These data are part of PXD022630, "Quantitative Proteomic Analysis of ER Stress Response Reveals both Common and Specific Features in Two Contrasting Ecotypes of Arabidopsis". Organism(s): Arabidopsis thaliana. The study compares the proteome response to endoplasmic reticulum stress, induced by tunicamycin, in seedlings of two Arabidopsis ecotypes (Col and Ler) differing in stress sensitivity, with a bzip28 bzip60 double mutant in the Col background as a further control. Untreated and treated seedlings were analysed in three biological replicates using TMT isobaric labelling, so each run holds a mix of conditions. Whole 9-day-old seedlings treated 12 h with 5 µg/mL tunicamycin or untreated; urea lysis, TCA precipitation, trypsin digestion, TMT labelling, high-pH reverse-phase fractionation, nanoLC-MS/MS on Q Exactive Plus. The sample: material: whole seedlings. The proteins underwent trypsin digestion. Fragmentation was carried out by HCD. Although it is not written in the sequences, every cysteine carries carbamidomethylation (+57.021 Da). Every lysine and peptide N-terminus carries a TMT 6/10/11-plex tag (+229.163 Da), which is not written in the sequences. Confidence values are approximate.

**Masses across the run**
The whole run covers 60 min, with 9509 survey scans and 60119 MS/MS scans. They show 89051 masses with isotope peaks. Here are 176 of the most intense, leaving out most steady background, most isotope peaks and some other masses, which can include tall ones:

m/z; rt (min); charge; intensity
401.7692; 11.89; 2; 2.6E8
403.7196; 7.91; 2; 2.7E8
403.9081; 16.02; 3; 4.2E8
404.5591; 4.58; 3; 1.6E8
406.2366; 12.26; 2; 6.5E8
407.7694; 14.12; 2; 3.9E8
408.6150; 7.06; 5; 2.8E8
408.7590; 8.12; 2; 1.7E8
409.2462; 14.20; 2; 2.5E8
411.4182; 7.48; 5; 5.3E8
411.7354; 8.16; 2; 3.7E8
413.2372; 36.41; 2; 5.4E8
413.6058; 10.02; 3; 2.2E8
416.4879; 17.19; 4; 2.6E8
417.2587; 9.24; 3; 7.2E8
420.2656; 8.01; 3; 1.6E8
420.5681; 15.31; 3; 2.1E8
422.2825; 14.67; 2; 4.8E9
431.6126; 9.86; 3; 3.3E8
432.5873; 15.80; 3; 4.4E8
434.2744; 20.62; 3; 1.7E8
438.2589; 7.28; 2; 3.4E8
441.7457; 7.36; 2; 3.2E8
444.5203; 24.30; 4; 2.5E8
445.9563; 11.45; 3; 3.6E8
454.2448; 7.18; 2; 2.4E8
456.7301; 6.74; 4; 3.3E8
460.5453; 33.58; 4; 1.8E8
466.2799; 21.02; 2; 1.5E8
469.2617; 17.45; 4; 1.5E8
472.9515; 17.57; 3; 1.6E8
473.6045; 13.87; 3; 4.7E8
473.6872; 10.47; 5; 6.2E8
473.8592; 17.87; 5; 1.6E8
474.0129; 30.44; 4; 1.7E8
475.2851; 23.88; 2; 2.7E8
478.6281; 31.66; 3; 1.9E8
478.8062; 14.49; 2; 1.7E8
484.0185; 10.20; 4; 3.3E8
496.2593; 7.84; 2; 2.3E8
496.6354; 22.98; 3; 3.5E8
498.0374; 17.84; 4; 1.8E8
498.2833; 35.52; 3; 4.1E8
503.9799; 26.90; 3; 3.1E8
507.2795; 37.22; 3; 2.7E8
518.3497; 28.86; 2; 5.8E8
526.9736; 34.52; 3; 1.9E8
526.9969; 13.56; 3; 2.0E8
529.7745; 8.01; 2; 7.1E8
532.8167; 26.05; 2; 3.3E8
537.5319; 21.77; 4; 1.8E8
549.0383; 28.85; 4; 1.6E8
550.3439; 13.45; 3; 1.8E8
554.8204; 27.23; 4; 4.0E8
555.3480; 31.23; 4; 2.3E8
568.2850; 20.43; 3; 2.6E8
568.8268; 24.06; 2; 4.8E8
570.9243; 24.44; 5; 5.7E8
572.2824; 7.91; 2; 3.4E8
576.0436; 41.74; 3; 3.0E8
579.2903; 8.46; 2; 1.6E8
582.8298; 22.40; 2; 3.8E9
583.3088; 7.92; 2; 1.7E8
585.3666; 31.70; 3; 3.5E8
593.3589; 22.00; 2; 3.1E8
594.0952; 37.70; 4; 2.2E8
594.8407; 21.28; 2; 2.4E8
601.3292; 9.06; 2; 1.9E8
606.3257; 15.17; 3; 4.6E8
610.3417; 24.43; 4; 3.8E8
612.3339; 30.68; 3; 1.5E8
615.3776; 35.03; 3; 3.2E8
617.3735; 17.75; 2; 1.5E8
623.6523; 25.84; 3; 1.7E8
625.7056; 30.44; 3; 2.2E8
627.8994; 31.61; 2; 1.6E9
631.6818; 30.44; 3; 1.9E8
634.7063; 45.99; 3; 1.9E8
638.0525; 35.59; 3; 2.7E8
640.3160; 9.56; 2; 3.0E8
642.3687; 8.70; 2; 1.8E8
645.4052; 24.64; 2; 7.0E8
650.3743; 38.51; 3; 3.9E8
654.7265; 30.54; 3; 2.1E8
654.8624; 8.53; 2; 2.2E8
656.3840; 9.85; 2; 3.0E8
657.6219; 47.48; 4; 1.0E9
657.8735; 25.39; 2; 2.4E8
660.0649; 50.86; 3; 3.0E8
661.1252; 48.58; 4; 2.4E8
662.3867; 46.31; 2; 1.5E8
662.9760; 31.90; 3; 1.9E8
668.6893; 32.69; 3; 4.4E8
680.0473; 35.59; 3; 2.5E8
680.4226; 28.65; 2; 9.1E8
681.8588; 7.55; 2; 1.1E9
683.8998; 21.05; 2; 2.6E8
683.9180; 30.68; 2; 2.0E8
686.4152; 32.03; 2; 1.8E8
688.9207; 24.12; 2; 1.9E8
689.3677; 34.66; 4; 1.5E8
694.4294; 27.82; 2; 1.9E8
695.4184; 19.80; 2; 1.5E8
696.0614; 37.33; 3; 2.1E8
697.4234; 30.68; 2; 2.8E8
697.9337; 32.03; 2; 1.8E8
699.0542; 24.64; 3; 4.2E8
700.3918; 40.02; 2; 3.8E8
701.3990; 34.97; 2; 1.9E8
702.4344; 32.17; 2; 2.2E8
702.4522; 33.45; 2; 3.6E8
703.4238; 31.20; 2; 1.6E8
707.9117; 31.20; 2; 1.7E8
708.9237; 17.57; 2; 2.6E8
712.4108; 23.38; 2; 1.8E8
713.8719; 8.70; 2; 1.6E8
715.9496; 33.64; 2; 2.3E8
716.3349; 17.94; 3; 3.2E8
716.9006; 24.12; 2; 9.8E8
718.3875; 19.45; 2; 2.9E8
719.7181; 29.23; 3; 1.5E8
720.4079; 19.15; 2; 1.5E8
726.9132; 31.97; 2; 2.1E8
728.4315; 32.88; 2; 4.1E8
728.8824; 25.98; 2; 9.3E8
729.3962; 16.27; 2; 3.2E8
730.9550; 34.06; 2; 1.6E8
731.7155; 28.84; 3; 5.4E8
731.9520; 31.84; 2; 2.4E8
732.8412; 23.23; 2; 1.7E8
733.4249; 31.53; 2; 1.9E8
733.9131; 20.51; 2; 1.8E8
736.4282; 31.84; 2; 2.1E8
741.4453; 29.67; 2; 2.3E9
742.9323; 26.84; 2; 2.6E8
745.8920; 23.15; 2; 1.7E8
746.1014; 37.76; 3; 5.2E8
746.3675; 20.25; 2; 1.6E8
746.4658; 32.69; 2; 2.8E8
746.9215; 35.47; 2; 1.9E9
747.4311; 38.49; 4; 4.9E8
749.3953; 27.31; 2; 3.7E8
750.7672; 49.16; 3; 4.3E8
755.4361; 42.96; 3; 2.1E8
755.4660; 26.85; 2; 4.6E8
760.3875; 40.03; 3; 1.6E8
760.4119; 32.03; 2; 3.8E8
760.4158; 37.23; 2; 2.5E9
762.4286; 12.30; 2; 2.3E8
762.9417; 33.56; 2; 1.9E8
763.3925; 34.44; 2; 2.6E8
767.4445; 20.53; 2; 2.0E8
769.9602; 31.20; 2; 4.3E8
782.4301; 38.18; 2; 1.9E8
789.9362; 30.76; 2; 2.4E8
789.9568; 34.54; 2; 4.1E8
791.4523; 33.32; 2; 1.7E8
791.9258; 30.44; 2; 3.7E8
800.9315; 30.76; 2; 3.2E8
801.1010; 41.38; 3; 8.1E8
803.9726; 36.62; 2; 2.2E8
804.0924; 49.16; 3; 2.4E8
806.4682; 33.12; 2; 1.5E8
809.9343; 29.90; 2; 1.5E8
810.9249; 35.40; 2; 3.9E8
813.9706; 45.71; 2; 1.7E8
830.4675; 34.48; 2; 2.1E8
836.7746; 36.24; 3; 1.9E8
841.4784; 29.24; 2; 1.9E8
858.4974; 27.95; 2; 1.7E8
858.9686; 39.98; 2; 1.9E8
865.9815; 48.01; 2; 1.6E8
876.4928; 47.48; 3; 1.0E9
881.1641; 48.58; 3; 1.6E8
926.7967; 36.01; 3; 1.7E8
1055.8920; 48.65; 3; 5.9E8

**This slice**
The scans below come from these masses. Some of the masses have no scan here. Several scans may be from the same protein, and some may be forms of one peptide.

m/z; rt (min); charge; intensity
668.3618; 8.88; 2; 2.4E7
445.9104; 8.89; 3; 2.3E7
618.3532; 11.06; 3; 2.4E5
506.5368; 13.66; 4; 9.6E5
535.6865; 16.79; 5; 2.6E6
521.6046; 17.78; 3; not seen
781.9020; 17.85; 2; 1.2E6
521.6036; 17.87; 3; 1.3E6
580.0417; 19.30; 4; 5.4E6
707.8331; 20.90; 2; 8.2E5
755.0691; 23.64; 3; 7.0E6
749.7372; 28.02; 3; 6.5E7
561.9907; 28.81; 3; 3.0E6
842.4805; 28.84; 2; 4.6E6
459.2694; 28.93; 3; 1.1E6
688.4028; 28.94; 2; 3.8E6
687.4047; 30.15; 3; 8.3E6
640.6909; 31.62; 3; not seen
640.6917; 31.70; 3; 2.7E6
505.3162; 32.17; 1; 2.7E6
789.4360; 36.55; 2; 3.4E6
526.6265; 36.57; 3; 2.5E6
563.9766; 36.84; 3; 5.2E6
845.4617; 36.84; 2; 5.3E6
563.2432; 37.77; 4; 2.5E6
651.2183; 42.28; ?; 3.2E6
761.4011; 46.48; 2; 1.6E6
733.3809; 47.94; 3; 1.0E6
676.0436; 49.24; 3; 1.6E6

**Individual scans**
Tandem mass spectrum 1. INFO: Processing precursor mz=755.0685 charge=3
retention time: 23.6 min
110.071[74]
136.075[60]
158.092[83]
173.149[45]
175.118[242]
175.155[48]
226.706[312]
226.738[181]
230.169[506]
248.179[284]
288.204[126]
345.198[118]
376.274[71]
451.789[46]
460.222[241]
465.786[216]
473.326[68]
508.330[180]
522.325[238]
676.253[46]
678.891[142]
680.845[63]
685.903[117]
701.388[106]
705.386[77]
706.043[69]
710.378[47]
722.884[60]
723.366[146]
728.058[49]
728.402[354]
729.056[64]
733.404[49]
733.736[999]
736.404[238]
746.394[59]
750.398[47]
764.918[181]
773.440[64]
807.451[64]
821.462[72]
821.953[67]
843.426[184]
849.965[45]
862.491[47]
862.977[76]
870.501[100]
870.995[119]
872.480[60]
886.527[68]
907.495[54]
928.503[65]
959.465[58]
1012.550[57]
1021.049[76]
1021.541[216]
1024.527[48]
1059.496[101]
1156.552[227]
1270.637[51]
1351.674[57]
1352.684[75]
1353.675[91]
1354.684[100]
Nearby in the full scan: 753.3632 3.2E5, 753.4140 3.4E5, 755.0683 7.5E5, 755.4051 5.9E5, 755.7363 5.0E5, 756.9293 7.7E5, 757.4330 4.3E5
Peak labels: y1+ +R (175.118); b1+ +D (345.198); b2+ +D (460.222); b4++ +LK (465.786); b5++ +L (522.325); b8++ +PTD (678.891); b9++ +D (736.404); b10++ +G (764.918); b11++ +L (821.462); b13++ +TA (907.495); y1-NH3+ (158.092); y7-CH4SO+ (728.402); y8-CH4SO+ (843.426); y10-CH4SO+ (1059.496); y11-CH4SO+ (1156.552); b12-H2O++ (862.977); prec-CH4SO+++ (733.736); cleaved tag (230.169); b11++ isotope (821.953)
Hits:
  DDLKLPTDDGLTAQM[Oxidation]R - 0.99

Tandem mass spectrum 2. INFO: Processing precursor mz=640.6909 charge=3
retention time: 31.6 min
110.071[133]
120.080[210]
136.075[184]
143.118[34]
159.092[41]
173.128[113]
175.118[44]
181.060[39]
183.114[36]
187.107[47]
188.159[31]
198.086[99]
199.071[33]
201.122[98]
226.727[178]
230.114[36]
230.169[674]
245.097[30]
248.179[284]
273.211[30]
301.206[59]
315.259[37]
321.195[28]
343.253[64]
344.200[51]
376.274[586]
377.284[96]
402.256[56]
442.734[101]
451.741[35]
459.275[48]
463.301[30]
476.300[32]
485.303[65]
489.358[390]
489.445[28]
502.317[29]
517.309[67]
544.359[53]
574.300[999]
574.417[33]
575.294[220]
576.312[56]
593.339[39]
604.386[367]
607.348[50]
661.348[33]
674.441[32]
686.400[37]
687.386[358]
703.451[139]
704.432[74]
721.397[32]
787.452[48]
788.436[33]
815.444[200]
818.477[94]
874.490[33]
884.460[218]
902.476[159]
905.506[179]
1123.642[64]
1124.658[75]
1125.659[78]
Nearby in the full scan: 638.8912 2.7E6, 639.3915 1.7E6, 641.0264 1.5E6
Peak labels: y1+ +K (376.274); y2+ +L (489.358); y3+ +D (604.386); y4+ +V (703.451); y5+ +D (818.477); y6+ +S (905.506); b1+ +A (301.206); b2+ +T (402.256); b3+ +G (459.275); b4+ +D (574.300); b5+ +L (687.386); b6+ +Q (815.444); b7+ +S (902.476); b7-H2O+ (884.460); a1+ (273.211); a6+ (787.452); a7+ (874.490); internal-SL-CO (173.128); internal-SL-H2O (183.114); internal-SL (201.122); cleaved tag (230.169); y1+ isotope (377.284); b4+ isotope (575.294)
Hits:
  ATGDLQSLSDVDLK - 0.99

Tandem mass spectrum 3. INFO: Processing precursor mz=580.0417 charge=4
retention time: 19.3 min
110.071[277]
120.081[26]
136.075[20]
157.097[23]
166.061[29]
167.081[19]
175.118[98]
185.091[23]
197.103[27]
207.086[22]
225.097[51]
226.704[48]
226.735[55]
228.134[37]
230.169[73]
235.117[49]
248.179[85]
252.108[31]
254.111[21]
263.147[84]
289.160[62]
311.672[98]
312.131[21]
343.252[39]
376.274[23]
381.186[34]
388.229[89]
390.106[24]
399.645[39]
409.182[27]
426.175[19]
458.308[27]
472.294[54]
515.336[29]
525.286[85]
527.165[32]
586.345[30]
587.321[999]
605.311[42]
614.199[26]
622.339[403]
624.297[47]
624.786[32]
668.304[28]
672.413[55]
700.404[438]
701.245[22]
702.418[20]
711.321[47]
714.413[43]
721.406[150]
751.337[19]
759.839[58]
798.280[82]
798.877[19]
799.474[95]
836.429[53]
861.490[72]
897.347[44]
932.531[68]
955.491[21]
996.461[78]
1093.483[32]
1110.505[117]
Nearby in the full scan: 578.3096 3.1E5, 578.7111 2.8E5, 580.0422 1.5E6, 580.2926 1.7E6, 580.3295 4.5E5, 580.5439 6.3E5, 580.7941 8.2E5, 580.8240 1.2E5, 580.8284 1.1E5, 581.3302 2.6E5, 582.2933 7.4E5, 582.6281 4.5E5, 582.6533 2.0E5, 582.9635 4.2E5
Peak labels: y1+ +R (175.118); y2+ +N (289.160); y3+ +V (388.229); y4+ +H (525.286); y4++ (263.147); y5+ +P (622.339); y5++ (311.672); y6+ +V (721.406); y7+ +D (836.429); y8+ +C (996.461); y9+ +N (1110.505); y12++ +SSH (711.321); y13++ +P (759.839); b1+ +L (343.252); b2+ +E (472.294); b3+ +D (587.321); b4+ +I (700.404); b5+ +V (799.474); b12++ (798.877); y5-NH3+ (605.311); y9-NH3+ (1093.483); y13-NH3++ (751.337); a4+ (672.413); internal-PS-CO (157.097); internal-PS-H2O (167.081); internal-PS (185.091); internal-SH-CO (197.103); internal-SH-H2O (207.086); internal-SH (225.097); internal-PH (235.117); internal-HN (252.108); internal-SSH (312.131); internal-NCD (390.106); internal-PSSH (409.182); internal-SSHN (426.175); internal-HNCD (527.165); immonium H (110.071); cleaved tag (230.169)
Hits:
  LEDIVPSSHNCDVPHVNR - 0.99

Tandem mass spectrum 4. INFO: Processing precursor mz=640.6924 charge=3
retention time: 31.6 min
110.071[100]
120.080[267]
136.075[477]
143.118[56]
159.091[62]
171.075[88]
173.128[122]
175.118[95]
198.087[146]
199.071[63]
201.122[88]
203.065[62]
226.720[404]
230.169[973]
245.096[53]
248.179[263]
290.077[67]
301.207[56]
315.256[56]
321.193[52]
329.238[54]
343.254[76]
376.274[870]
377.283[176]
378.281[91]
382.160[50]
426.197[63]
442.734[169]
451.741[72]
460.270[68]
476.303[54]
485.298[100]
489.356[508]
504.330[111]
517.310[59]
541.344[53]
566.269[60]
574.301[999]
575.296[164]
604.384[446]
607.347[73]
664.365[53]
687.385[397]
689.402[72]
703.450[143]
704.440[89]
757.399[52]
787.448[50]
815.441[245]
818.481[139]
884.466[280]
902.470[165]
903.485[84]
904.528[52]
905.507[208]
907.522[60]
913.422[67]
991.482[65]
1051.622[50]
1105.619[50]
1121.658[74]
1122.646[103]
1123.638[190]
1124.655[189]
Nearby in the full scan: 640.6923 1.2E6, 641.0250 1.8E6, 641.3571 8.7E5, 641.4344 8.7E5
The same precursor as scan 2 and at about the same time. Recurring here: that scan's b6+, b7+, y1+, y2+, y3+, y4+, y5+ and y6+.
Peak labels: y1+ +K (376.274); y2+ +L (489.356); y3+ +D (604.384); y4+ +V (703.450); y5+ +D (818.481); y6+ +S (905.507); y8+ +SL (1105.619); b1+ +A (301.207); b4+ +TGD (574.301); b5+ +L (687.385); b6+ +Q (815.441); b7+ +S (902.470); b7-H2O+ (884.466); a6+ (787.448); internal-SL-CO (173.128); internal-SL (201.122); internal-SD (203.065); cleaved tag (230.169); y1+ isotope (377.283); y1+ 2nd isotope (378.281); b4+ isotope (575.296); b7+ isotope (903.485)
Hits:
  ATGDLQSLSDVDLK - 0.99

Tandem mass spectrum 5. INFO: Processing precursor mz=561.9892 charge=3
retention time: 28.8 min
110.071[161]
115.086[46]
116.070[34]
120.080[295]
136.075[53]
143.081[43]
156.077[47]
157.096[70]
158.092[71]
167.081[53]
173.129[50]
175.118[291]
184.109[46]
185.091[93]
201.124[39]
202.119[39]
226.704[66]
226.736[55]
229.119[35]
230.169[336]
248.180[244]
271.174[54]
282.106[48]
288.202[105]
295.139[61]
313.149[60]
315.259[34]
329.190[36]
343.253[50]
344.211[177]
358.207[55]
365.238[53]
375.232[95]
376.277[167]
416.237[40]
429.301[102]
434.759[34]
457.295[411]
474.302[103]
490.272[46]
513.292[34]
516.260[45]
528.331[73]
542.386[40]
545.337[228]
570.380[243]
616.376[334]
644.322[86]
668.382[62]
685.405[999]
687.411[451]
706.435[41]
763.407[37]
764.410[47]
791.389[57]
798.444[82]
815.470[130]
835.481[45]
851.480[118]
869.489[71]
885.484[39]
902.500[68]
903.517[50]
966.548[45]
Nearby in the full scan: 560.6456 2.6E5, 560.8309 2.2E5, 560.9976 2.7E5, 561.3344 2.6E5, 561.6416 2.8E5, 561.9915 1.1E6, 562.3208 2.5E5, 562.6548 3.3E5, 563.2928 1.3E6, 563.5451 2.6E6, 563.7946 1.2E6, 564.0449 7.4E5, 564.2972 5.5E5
Peak labels: y1+ +R (175.118); y2+ +I (288.202); y3+ +S (375.232); y4+ +V (474.302); y5+ +A (545.337); y6+ +A (616.376); y7+ +A (687.411); y8+ +Q (815.470); y9+ +S (902.500); b1+ +N (344.211); b2+ +L (457.295); b3+ +I (570.380); b4+ +D (685.405); b6+ +PS (869.489); y1-NH3+ (158.092); y2-NH3+ (271.174); y3-NH3+ (358.207); y8-NH3+ (798.444); b4-NH3+ (668.382); b6-H2O+ (851.480); a2+ (429.301); a3+ (542.386); internal-AA-CO (115.086); internal-AA (143.081); internal-PS-CO (157.096); internal-PS-H2O (167.081); internal-SI-CO (173.129); internal-PS (185.091); internal-SI (201.124); internal-ID (229.119); internal-PSQ-H2O (295.139); internal-PSQ (313.149); cleaved tag (230.169); y9+ isotope (903.517)
Hits:
  NLIDPSQAAAVSIR - 0.99

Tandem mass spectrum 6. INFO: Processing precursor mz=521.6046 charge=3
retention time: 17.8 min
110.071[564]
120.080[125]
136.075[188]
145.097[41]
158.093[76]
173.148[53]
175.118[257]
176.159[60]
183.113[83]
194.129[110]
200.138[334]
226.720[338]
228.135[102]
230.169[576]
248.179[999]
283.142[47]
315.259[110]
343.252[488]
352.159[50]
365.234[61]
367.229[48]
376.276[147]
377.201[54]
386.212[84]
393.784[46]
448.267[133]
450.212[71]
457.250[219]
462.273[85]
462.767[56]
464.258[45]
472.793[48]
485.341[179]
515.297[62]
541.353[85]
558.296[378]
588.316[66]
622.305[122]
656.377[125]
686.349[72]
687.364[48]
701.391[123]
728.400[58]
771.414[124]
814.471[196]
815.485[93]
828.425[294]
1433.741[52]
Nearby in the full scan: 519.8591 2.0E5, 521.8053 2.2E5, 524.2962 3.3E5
Peak labels: y1+ +R (175.118); y3+ +QM[Oxidation] (450.212); b1+ +L (343.252); b3+ +PT (541.353); b4+ +D (656.377); b5+ +D (771.414); b6+ +G (828.425); y1-NH3+ (158.093); y3-CH4SO+ (386.212); y4-CH4SO+ (457.250); y5-CH4SO+ (558.296); y7-CH4SO+ (728.400); a1+ (315.259); cleaved tag (230.169)
Hits:
  LPTDDGLTAQM[Oxidation]R - 0.99

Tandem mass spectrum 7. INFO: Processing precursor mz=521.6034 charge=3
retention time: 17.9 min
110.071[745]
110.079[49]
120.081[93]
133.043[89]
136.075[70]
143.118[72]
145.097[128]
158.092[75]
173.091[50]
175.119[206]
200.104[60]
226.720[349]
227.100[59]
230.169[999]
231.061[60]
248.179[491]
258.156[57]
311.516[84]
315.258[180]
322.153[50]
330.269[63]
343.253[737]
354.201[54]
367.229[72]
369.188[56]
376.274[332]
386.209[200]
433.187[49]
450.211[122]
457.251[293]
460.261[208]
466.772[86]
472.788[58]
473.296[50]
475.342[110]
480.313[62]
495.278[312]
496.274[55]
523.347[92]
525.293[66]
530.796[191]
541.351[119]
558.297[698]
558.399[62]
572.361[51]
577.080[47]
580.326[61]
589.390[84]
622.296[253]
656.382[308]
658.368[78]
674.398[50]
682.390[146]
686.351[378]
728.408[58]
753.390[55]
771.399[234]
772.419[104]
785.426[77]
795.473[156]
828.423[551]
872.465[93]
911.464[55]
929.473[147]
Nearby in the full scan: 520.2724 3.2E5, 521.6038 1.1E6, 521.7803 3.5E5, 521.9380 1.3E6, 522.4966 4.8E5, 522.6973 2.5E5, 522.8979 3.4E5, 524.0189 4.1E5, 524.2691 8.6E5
Same precursor as scan 6 and at about the same time. The peaks in common include that scan's b1+, b3+, b4+, b5+, b6+, y1+ and y3+.
Peak labels: y1+ +R (175.119); y2+ +M[Oxidation] (322.153); y3+ +Q (450.211); y5+ +TA (622.296); b1+ +L (343.253); b3+ +PT (541.351); b4+ +D (656.382); b5+ +D (771.399); b6+ +G (828.423); y1-NH3+ (158.092); y2-CH4SO+ (258.156); y3-CH4SO+ (386.209); y3-NH3+ (433.187); y4-CH4SO+ (457.251); y5-CH4SO+ (558.297); y7-CH4SO+ (728.408); b3-H2O+ (523.347); b5-H2O+ (753.390); a1+ (315.258); cleaved tag (230.169)
Hits:
  LPTDDGLTAQM[Oxidation]R - 0.99

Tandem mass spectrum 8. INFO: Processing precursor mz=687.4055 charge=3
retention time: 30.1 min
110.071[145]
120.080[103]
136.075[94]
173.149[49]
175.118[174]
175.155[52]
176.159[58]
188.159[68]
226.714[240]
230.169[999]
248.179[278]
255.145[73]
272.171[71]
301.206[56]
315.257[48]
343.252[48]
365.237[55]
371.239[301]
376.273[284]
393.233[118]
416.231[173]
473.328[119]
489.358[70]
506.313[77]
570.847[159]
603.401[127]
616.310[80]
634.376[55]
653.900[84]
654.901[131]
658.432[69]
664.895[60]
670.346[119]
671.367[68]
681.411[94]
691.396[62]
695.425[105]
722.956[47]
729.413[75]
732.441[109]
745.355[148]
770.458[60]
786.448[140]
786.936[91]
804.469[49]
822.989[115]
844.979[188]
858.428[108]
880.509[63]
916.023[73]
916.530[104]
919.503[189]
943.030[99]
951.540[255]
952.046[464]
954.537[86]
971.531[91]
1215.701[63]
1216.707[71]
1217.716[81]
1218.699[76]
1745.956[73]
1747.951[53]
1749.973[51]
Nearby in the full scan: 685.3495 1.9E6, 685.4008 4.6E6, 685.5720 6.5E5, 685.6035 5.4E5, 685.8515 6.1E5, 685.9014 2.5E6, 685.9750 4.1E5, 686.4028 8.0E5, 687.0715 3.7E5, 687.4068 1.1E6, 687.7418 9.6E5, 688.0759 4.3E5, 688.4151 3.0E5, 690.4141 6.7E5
Peak labels: y1+ +R (175.118); y2+ +P (272.171); y3+ +V (371.239); y6+ +PSD (670.346); y8++ +IK (570.847); b1+ +Y (393.233); b2+ +L (506.313); b3+ +Q (634.376); b4+ +G (691.396); b5+ +L (804.469); b6+ +D (919.503); b8++ +IK (695.425); b11++ +PSD (844.979); b13++ +VP (943.030); y2-NH3+ (255.145); a1+ (365.237); immonium Y (136.075); cleaved tag (230.169)
Hits:
  YLQGLDIKPSDVPR with an M+1 precursor - 0.90

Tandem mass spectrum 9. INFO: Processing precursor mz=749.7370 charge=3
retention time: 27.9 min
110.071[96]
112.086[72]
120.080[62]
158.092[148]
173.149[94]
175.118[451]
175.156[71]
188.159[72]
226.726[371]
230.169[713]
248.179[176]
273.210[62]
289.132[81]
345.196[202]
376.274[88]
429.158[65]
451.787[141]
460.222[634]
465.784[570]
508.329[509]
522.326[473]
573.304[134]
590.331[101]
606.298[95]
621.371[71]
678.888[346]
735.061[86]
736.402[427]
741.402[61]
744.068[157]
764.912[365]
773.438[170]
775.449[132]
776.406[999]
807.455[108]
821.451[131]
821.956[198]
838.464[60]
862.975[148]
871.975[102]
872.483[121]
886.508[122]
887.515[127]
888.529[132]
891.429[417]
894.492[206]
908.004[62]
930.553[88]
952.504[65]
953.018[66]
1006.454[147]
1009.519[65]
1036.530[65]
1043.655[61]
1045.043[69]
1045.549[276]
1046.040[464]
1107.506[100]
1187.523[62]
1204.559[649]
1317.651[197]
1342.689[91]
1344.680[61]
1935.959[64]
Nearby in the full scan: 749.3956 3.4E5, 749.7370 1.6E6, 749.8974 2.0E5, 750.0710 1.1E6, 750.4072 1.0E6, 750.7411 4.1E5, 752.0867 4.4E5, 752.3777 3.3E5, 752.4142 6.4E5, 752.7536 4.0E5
Relative to scan 1, this peptide measures about 15.99 Da lighter. Shared peaks include that scan's b2+, b4++, b5++, b8++, b9++, b10++, b11++ and y1+.
Peak labels: y1+ +R (175.118); y5+ (606.298); y7+ +GL (776.406); y8+ +D (891.429); y9+ +D (1006.454); y10+ +T (1107.506); y11+ +P (1204.559); y12+ +L (1317.651); y14++ +LK (894.492); b1+ +D (345.196); b2+ +D (460.222); b3+ +L (573.304); b4+ +K (930.553); b4++ (465.784); b5+ +L (1043.655); b5++ (522.326); b7++ +PT (621.371); b8++ +D (678.888); b9++ +D (736.402); b10++ +G (764.912); b11++ +L (821.451); b12++ +T (871.975); y1-NH3+ (158.092); y2-NH3+ (289.132); y11-NH3+ (1187.523); b12-H2O++ (862.975); prec-NH3+++ (744.068); internal-PTDD (429.158); immonium R-NH3 (112.086); cleaved tag (230.169); b11++ isotope (821.956); b12++ isotope (872.483)
Hits:
  DDLKLPTDDGLTAQMR - 0.99

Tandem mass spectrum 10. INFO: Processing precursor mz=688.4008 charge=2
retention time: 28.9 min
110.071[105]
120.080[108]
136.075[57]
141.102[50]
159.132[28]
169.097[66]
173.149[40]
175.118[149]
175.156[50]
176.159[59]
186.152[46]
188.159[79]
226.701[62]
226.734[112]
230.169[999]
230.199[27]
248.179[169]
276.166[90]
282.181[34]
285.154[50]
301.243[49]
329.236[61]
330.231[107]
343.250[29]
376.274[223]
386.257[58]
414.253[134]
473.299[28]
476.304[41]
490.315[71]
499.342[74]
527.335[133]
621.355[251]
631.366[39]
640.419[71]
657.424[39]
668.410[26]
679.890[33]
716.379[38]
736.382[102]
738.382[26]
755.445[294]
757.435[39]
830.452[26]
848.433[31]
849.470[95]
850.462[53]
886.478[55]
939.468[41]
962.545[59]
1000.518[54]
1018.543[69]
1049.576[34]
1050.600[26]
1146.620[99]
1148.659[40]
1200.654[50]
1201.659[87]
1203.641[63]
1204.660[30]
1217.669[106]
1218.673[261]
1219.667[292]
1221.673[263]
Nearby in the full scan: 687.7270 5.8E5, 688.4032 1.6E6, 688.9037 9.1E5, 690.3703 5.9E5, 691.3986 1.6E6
Peak labels: y1+ +K (376.274); y2+ +N (490.315); y3+ +M (621.355); y4+ +D (736.382); y5+ +L (849.470); y6+ +L (962.545); y7+ +S (1049.576); b2+ +PS (414.253); b3+ +L (527.335); b4+ +L (640.419); b5+ +D (755.445); b6+ +M (886.478); b7+ +N (1000.518); a2+ (386.257); a3+ (499.342); prec-NH3++ (679.890); cleaved tag (230.169); y5+ isotope (850.462)
Hits:
  PSLLDMNK - 0.99

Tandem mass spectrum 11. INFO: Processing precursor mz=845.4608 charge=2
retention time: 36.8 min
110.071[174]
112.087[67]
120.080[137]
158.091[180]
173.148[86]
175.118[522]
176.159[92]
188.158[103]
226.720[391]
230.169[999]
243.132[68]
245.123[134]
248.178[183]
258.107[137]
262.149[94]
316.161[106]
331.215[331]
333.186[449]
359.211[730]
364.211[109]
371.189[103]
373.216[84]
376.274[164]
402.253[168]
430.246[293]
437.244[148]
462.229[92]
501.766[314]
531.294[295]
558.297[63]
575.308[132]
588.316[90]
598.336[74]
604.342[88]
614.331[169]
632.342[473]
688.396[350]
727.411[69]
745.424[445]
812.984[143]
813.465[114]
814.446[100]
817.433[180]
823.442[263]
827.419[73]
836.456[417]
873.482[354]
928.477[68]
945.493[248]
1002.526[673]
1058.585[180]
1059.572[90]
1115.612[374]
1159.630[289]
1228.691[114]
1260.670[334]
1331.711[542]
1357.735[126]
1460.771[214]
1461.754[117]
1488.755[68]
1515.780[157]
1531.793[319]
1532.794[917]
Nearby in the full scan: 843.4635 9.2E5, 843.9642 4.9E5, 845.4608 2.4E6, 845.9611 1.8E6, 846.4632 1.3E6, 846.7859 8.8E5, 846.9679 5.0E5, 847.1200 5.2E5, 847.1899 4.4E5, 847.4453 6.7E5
Peak labels: y1+ +R (175.118); y2+ +S (262.149); y3+ +A (333.186); y4+ +E (462.229); y5+ +L (575.308); y6+ +L (688.396); y7+ +E (817.433); y8+ +Q (945.493); y9+ +L (1058.585); y10+ +T (1159.630); y11+ +T (1260.670); y12+ +A (1331.711); b1+ +E (359.211); b2+ +A (430.246); b3+ +T (531.294); b4+ +T (632.342); b5+ +L (745.424); b6+ +Q (873.482); b7+ +E (1002.526); b8+ +L (1115.612); b9+ +L (1228.691); b10+ +E (1357.735); y1-NH3+ (158.091); y2-NH3+ (245.123); y3-NH3+ (316.161); y8-NH3+ (928.477); b4-H2O+ (614.331); b5-H2O+ (727.411); a1+ (331.215); a2+ (402.253); a4+ (604.342); prec-H2O++ (836.456); internal-EL (243.132); internal-QE (258.107); internal-LQE (371.189); immonium R-NH3 (112.087); cleaved tag (230.169); y9+ isotope (1059.572)
Hits:
  EATTLQELLEASR - 0.99

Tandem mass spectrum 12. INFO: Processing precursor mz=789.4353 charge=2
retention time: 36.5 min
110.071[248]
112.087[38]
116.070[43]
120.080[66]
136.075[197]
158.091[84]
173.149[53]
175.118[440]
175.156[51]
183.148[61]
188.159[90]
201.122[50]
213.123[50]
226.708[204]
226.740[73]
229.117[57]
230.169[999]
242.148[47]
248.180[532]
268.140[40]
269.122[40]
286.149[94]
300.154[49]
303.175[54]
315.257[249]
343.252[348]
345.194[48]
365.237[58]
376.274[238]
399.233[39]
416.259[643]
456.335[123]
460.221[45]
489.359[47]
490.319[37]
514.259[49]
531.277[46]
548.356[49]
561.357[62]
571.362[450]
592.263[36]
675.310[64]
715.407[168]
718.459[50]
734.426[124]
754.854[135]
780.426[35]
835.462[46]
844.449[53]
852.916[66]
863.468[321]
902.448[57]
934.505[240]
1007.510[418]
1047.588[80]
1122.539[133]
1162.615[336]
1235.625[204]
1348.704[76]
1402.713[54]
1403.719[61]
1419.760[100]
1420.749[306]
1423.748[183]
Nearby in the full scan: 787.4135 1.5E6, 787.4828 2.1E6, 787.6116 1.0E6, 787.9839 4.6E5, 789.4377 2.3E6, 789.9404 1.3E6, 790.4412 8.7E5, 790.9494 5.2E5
Peak labels: y1+ +R (175.118); y2+ +Q (303.175); y3+ +L (416.259); y6+ +ALD (715.407); y7+ +E (844.449); y8+ +Y (1007.510); y9+ +D (1122.539); y10+ +L (1235.625); b1+ +L (343.252); b2+ +L (456.335); b3+ +D (571.362); b4+ +Y (734.426); b5+ +E (863.468); b6+ +A (934.505); b7+ +L (1047.588); b8+ +D (1162.615); y1-NH3+ (158.091); y2-NH3+ (286.149); y3-NH3+ (399.233); y4-NH3+ (514.259); a1+ (315.257); a5+ (835.462); prec-H2O++ (780.426); internal-LD-CO (201.122); internal-LD (229.117); internal-LQ (242.148); internal-ALD (300.154); immonium R-NH3 (112.087); immonium Y (136.075); cleaved tag (230.169)
Hits:
  LLDYEALDLQR - 0.99

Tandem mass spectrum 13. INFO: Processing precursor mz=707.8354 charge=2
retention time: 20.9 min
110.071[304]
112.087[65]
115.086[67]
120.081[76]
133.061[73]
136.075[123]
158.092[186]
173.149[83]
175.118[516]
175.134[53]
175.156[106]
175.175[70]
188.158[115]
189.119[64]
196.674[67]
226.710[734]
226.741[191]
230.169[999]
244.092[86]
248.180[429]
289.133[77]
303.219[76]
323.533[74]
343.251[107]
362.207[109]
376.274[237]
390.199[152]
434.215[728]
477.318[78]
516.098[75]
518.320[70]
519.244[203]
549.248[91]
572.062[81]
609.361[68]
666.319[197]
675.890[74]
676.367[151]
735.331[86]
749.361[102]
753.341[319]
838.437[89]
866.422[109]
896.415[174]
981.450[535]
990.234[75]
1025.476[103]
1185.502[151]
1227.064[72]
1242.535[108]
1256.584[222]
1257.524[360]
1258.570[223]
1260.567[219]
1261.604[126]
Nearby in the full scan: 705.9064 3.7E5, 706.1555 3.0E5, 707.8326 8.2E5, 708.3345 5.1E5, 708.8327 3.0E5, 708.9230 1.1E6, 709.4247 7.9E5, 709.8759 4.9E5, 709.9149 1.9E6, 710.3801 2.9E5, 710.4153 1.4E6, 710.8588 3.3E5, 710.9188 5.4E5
Peak labels: y1+ +R (175.118); y3+ +QM (434.215); y4+ +D (549.248); y6+ +SI (749.361); y7+ +F (896.415); y8+ +E (1025.476); b1+ +C (390.199); b2+ +E (519.244); b3+ +F (666.319); b4+ +S (753.341); b5+ +I (866.422); b6+ +D (981.450); y1-NH3+ (158.092); y2-NH3+ (289.133); b4-H2O+ (735.331); a1+ (362.207); a5+ (838.437); immonium R-NH3 (112.087); immonium F (120.081); cleaved tag (230.169)
Hits:
  CEFSIDQMR - 0.99

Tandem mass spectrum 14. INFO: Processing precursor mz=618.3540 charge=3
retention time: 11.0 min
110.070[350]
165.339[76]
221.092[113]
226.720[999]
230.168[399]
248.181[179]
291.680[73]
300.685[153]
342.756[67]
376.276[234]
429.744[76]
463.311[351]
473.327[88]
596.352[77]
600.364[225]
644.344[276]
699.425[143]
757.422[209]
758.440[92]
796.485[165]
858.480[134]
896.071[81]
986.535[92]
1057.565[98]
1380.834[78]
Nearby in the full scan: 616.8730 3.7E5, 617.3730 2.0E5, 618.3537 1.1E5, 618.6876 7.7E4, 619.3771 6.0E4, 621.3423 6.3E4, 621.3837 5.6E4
Peak labels: y1+ +K (376.276); y2+ +S (463.311); y3+ +H (600.364); y3++ (300.685); y4+ +V (699.425); y5+ +P (796.485); b4+ (644.344); b5+ +I (757.422); b6+ +T (858.480); b7+ +Q (986.535); b8+ +A (1057.565); y3-H2O++ (291.680); y9-H2O++ (596.352); immonium H (110.070); cleaved tag (230.168)
Hits:
  ESPTITQAPVHSK - 0.99

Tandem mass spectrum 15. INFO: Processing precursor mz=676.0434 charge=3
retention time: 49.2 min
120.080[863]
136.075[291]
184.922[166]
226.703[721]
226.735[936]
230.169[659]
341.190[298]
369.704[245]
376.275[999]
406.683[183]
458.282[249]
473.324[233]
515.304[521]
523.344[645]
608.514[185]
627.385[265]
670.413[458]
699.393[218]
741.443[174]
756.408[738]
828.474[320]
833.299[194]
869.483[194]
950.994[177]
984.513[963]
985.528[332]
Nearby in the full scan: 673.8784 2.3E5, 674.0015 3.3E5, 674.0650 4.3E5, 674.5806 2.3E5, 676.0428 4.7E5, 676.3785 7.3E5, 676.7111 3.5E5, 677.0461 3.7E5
Peak labels: y1+ +K (376.275); y2+ +F (523.344); y3+ +F (670.413); y4+ +A (741.443); y5+ +S (828.474); b2+ +DL (458.282); b3+ +G (515.304); b5+ +PS (699.393); b6+ +G (756.408); b7+ +L (869.483); b8+ +D (984.513); immonium F (120.080); cleaved tag (230.169); b8+ isotope (985.528)
Hits:
  DLGPSGLDLTSAFFK - 0.99

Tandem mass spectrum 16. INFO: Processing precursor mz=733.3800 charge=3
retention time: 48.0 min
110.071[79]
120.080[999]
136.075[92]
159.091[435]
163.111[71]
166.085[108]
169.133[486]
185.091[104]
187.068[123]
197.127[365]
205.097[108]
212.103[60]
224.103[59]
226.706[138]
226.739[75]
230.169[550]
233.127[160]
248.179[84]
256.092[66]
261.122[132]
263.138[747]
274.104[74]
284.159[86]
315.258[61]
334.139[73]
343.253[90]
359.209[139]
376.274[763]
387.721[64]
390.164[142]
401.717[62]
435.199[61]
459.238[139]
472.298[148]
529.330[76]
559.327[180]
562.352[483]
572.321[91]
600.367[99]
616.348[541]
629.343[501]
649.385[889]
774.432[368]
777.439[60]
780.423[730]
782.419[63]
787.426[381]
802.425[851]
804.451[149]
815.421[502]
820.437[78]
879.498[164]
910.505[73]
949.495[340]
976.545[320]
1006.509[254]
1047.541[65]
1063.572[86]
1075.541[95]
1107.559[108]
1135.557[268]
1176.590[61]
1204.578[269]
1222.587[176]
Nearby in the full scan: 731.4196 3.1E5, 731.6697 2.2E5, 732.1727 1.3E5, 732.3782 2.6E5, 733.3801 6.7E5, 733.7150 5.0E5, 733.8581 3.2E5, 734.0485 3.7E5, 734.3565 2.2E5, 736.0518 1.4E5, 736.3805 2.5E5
Peak labels: y1+ +K (376.274); y2+ +W (562.352); y3+ +S (649.385); y4+ +M (780.423); y5+ +V (879.498); y6+ +P (976.545); y7+ +S (1063.572); b1+ +E (359.209); b2+ +L (472.298); b3+ +S (559.327); b4+ +G (616.348); b5+ +W (802.425); b6+ +F (949.495); b7+ +G (1006.509); b8+ +E (1135.557); b9+ +S (1222.587); b9-H2O+ (1204.578); a5+ (774.432); a8+ (1107.559); internal-PV-CO (169.133); internal-SP (185.091); internal-GE (187.068); internal-PV (197.127); internal-FG (205.097); internal-GES-H2O (256.092); internal-GES (274.104); internal-SPV (284.159); internal-FGE (334.139); immonium F (120.080); immonium W (159.091); cleaved tag (230.169)
Hits:
  ELSGWFGESPVMSWK - 0.99

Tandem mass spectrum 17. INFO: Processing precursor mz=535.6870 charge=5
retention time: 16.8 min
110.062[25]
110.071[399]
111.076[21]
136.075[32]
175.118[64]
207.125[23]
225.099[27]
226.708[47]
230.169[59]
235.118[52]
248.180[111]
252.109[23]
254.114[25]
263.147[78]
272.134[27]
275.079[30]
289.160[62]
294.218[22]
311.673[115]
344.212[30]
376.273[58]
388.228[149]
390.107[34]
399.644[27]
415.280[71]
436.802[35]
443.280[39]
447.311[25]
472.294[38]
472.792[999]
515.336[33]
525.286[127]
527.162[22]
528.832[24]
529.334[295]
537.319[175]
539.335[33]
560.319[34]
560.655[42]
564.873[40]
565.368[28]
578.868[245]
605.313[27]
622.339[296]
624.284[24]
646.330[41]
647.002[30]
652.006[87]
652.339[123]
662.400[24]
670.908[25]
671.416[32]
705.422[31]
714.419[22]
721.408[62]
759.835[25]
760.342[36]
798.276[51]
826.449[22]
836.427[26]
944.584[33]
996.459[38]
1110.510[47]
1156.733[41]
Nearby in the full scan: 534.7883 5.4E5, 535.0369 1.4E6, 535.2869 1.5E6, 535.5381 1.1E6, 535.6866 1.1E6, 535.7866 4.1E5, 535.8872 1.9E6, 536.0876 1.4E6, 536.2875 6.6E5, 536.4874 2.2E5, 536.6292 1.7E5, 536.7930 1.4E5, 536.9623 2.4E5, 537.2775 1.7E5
Against scan 3, this peptide measures about 357.26 Da heavier. Recurring here: scan 3's y4++, y5+, y5++, y6+, y7+, y8+, y9+ and y13++. Shifted by that mass: scan 3's b3+ to 944.584 (b4+ here), b5+ to 1156.733 (b6+ here).
Peak labels: y1+ +R (175.118); y2+ +N (289.160); y3+ +V (388.228); y4+ +H (525.286); y4++ (263.147); y5+ +P (622.339); y5++ (311.673); y6+ +V (721.408); y7+ +D (836.427); y8+ +C (996.459); y9+ +N (1110.510); y10++ +H (624.284); y13++ +PSS (759.835); b1++ +K (294.218); b3++ +LE (415.280); b4+ +D (944.584); b4++ (472.792); b5++ +I (529.334); b6+ +V (1156.733); b6++ (578.868); b8++ +PS (670.908); b9++ +S (714.419); b11+++ +HN (560.319); b13+++ +CD (652.006); y2-NH3+ (272.134); y5-NH3+ (605.313); b8-NH3++ (662.400); b9-H2O++ (705.422); internal-PH-CO (207.125); internal-SH (225.099); internal-PH (235.118); internal-HN (252.109); internal-NC (275.079); internal-NCD (390.107); internal-HNCD (527.162); immonium H (110.071); cleaved tag (230.169); immonium H isotope (111.076); b11+++ isotope (560.655); b13+++ isotope (652.339); b8++ isotope (671.416); y13++ isotope (760.342)
Hits:
  KLEDIVPSSHNCDVPHVNR - 0.99

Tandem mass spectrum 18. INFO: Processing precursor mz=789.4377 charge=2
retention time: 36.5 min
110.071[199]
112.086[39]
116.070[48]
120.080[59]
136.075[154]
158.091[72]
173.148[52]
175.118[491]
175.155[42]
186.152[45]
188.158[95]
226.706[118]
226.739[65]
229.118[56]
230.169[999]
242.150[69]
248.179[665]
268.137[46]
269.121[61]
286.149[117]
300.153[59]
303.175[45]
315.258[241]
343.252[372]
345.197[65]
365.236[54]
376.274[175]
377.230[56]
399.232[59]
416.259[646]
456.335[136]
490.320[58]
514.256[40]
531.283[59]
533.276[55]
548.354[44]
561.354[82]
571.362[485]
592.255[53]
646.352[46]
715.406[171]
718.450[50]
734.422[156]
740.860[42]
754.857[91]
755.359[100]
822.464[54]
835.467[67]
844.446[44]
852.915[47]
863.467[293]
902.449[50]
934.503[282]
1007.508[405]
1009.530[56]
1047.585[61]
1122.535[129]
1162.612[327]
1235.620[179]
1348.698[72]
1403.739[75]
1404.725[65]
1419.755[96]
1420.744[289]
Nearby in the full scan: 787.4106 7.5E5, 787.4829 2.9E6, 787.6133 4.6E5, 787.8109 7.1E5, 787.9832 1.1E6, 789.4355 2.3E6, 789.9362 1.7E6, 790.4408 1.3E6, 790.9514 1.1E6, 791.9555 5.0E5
The same precursor as scan 12 and at about the same time. Shared peaks include that scan's y1+, y2+, y3+, y6+, y7+, y8+, y9+ and y10+.
Peak labels: y1+ +R (175.118); y2+ +Q (303.175); y3+ +L (416.259); y4+ +D (531.283); y6+ +AL (715.406); y7+ +E (844.446); y8+ +Y (1007.508); y9+ +D (1122.535); y10+ +L (1235.620); b1+ +L (343.252); b2+ +L (456.335); b3+ +D (571.362); b4+ +Y (734.422); b5+ +E (863.467); b6+ +A (934.503); b7+ +L (1047.585); b8+ +D (1162.612); y1-NH3+ (158.091); y2-NH3+ (286.149); y3-NH3+ (399.232); y4-NH3+ (514.256); a1+ (315.258); a5+ (835.467); internal-LD (229.118); internal-LQ (242.150); internal-ALD (300.153); immonium R-NH3 (112.086); immonium Y (136.075); cleaved tag (230.169)
Hits:
  LLDYEALDLQR - 0.99

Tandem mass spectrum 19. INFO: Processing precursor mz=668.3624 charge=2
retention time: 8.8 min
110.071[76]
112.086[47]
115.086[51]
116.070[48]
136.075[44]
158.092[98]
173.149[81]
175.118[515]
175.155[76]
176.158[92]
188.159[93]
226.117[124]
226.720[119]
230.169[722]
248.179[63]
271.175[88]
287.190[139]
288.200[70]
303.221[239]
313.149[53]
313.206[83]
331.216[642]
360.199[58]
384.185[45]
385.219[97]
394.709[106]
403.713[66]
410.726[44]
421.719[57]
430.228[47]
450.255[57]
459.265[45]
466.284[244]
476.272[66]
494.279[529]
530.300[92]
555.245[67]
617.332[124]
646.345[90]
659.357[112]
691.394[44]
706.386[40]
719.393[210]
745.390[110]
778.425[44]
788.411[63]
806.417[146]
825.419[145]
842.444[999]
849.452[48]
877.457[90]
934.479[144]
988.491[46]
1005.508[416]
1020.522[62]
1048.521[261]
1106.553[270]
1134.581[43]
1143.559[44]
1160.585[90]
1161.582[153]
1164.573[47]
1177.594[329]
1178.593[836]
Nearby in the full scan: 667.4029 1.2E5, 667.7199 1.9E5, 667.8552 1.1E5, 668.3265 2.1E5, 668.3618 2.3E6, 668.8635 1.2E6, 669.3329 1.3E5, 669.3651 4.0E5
Peak labels: y1+ +R (175.118); y2+ +I (288.200); y4+ +GN (459.265); y5+ +A (530.300); y6+ +S (617.332); y7+ +Q (745.390); y8+ +P (842.444); y9+ +Y (1005.508); b1+ +T (331.216); b2+ +Y (494.279); b4+ +PQ (719.393); b5+ +S (806.417); b6+ +A (877.457); b7+ +G (934.479); b8+ +N (1048.521); y1-NH3+ (158.092); y2-NH3+ (271.175); y3-NH3+ (385.219); y8-NH3+ (825.419); b2-H2O+ (476.272); b5-H2O+ (788.411); a1+ (303.221); a2+ (466.284); a4+ (691.394); a5+ (778.425); a6+ (849.452); a8+ (1020.522); prec-H2O++ (659.357); internal-PQ (226.117); internal-PQS (313.149); internal-PQSA (384.185); internal-PQSAGN (555.245); immonium R-NH3 (112.086); immonium Y (136.075); cleaved tag (230.169)
Hits:
  TYPQSAGNIR - 0.99

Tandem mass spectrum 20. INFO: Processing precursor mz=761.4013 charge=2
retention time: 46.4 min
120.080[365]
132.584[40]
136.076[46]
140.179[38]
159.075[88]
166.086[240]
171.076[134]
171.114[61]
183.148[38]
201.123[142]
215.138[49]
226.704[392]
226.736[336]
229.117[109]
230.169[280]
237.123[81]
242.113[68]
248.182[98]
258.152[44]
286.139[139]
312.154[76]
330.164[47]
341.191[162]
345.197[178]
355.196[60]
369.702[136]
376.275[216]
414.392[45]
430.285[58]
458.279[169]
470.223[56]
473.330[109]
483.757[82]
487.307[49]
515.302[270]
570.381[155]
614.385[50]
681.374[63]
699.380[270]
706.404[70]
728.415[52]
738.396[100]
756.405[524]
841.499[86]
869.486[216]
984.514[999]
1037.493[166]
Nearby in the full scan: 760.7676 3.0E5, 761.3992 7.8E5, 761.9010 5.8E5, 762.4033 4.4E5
Compared with scan 15, the neutral mass is about 504.32 Da lighter. The peaks in common include scan 15's b2+, b3+, b5+, b6+, b7+ and b8+. Moved by the same mass: scan 15's y4+ to 237.123 (y2+ here).
Peak labels: y1+ +F (166.086); y2+ +A (237.123); b1+ +D (345.197); b2+ +L (458.279); b3+ +G (515.302); b5+ +PS (699.380); b6+ +G (756.405); b7+ +L (869.486); b8+ +D (984.514); b5-H2O+ (681.374); b6-H2O+ (738.396); a2+ (430.285); a3+ (487.307); a6+ (728.415); a7+ (841.499); internal-SA (159.075); internal-LG (171.114); internal-LD-CO (201.123); internal-LT (215.138); internal-LD (229.117); internal-GPS (242.113); internal-GLD (286.139); internal-DLT-H2O (312.154); internal-DLT (330.164); internal-LGPS (355.196); internal-PSGLD (470.223); immonium F (120.080); cleaved tag (230.169)
Hits:
  DLGPSGLDLTSAF - 0.99

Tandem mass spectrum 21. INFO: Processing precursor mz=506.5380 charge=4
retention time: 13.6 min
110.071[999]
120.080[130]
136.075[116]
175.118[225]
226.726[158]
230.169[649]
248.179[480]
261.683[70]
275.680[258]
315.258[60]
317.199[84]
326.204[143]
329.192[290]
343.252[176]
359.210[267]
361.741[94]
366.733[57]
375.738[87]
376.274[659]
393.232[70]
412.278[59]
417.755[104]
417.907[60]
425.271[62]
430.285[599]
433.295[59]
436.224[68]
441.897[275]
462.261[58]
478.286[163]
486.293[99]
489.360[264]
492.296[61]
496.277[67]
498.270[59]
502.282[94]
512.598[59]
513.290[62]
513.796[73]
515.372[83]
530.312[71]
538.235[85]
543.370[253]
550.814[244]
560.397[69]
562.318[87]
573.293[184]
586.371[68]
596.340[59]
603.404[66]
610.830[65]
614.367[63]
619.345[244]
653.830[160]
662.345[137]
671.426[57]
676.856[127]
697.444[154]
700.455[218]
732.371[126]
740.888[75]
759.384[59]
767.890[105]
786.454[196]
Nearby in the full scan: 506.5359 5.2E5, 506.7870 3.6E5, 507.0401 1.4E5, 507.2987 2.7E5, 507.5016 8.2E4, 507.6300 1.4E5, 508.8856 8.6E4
Peak labels: y1+ +K (376.274); y2+ +L (489.360); y3+ +N (603.404); y4+ +P (700.455); y6++ +RD (486.293); y7++ +E (550.814); y8++ +H (619.345); y9++ +D (676.856); y10++ +Q (740.888); b1+ +L (343.252); b2+ +S (430.285); b3+ +I (543.370); b4+ +Q (671.426); b5+ +D (786.454); b6++ +H (462.261); b9++ +ERD (662.345); b9+++ (441.897); b11++ +PN (767.890); y3-NH3+ (586.371); y8-NH3++ (610.830); y10-NH3++ (732.371); b2-H2O+ (412.278); b9-NH3++ (653.830); b11-NH3++ (759.384); a1+ (315.258); a3+ (515.372); prec-NH3++++ (502.282); internal-DHER (538.235); immonium H (110.071); cleaved tag (230.169)
Hits:
  LSIQDHERDPNLK - 0.99

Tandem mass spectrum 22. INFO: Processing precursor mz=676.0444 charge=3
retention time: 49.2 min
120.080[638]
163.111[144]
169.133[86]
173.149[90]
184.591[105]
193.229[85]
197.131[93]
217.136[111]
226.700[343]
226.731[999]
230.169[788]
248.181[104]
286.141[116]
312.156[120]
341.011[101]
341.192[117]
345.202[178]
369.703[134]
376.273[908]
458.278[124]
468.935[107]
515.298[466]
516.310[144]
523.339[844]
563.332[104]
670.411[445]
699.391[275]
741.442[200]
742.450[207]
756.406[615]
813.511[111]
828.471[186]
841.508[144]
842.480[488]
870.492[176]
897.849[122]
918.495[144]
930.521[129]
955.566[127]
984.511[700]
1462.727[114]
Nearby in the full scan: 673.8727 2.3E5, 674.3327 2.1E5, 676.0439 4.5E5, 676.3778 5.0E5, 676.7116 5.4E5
Same precursor as scan 15 and at about the same time. Recurring here: that scan's b5+, b6+, b8+, y1+, y2+, y3+, y4+ and y5+.
Peak labels: y1+ +K (376.273); y2+ +F (523.339); y3+ +F (670.411); y4+ +A (741.442); y5+ +S (828.471); b2+ +DL (458.278); b3+ +G (515.298); b5+ +PS (699.391); b6+ +G (756.406); b8+ +LD (984.511); internal-GLD (286.141); immonium F (120.080); cleaved tag (230.169); b3+ isotope (516.310)
Hits:
  DLGPSGLDLTSAFFK - 0.99

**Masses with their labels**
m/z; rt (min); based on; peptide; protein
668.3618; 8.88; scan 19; TYPQSAGNIR; ELF5A-2
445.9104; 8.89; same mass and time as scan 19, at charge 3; TYPQSAGNIR; ELF5A-2
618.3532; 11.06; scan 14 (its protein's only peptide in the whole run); ESPTITQAPVHSK; hypothetical protein (A0A178WKB3) (rests on one peptide)
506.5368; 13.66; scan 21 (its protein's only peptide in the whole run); LSIQDHERDPNLK; At3g12130 (rests on one peptide)
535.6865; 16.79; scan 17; KLEDIVPSSHNCDVPHVNR; ELF5A-2 (or a close relative)
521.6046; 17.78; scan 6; LPTDDGLTAQM[Oxidation]R; ELF5A-2
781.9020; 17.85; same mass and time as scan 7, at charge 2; LPTDDGLTAQM[Oxidation]R; ELF5A-2
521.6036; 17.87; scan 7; LPTDDGLTAQM[Oxidation]R; ELF5A-2
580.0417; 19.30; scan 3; LEDIVPSSHNCDVPHVNR; ELF5A-2 (or a close relative)
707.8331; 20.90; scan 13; CEFSIDQMR; Transcription termination factor MTERF4, chloroplastic (A0A178V4T5)
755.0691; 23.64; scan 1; DDLKLPTDDGLTAQM[Oxidation]R; ELF5A-2
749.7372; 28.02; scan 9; DDLKLPTDDGLTAQMR; ELF5A-2
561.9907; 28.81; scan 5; NLIDPSQAAAVSIR; F9F8.12
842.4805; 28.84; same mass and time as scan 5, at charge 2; NLIDPSQAAAVSIR; F9F8.12
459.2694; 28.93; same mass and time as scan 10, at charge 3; PSLLDMNK; Transcription termination factor MTERF4, chloroplastic (A0A178V4T5)
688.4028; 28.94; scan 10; PSLLDMNK; Transcription termination factor MTERF4, chloroplastic (A0A178V4T5)
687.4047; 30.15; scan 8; YLQGLDIKPSDVPR with an M+1 precursor; Transcription termination factor MTERF4, chloroplastic (A0A178V4T5)
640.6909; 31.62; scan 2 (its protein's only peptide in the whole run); ATGDLQSLSDVDLK; NOB1 (rests on one peptide)
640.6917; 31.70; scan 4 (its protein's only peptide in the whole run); ATGDLQSLSDVDLK; NOB1 (rests on one peptide)
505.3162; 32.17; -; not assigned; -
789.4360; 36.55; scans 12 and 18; LLDYEALDLQR; FAD/NAD(P)-binding oxidoreductase family protein (Q9SF45)
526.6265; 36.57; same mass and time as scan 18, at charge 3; LLDYEALDLQR; FAD/NAD(P)-binding oxidoreductase family protein (Q9SF45)
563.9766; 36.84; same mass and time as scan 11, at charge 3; EATTLQELLEASR; F9F8.12
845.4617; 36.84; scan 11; EATTLQELLEASR; F9F8.12
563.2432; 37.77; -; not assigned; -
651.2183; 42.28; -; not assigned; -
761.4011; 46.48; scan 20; DLGPSGLDLTSAF; L-lactate dehydrogenase (Q8LBD5)
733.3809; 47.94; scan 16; ELSGWFGESPVMSWK; FAD/NAD(P)-binding oxidoreductase family protein (Q9SF45)
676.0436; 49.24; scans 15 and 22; DLGPSGLDLTSAFFK; L-lactate dehydrogenase (Q8LBD5)

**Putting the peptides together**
- Scans 1, 3, 6, 7, 9, 17 and 19: 5 peptides of Eukaryotic translation initiation factor 5A-2 (ELF5A-2, Q93VP3). These scans cover residues 18-27, 69-87 and 112-127 of its 159 residues. 2 of the peptides could also come from a close relative.
- Scans 5 and 11: 2 peptides of Outer membrane OMP85 family protein (F9F8.12, Q9SRL6). These scans cover residues 104-116 and 266-279 of its 520 residues.
- Scans 8, 10 and 13: 3 peptides of Transcription termination factor MTERF4, chloroplastic (AXX17_At4g03680, A0A178V4T5). These scans cover residues 104-111, 220-233 and 404-412 of its 538 residues.
- Scans 12, 16 and 18: 2 peptides of FAD/NAD(P)-binding oxidoreductase family protein (F11F8_15, Q9SF45). These scans cover residues 112-122 and 399-413 of its 477 residues.
- Scans 15, 20 and 22: 2 peptides of L-lactate dehydrogenase (Q8LBD5). These scans cover residues 12-26 of its 353 residues.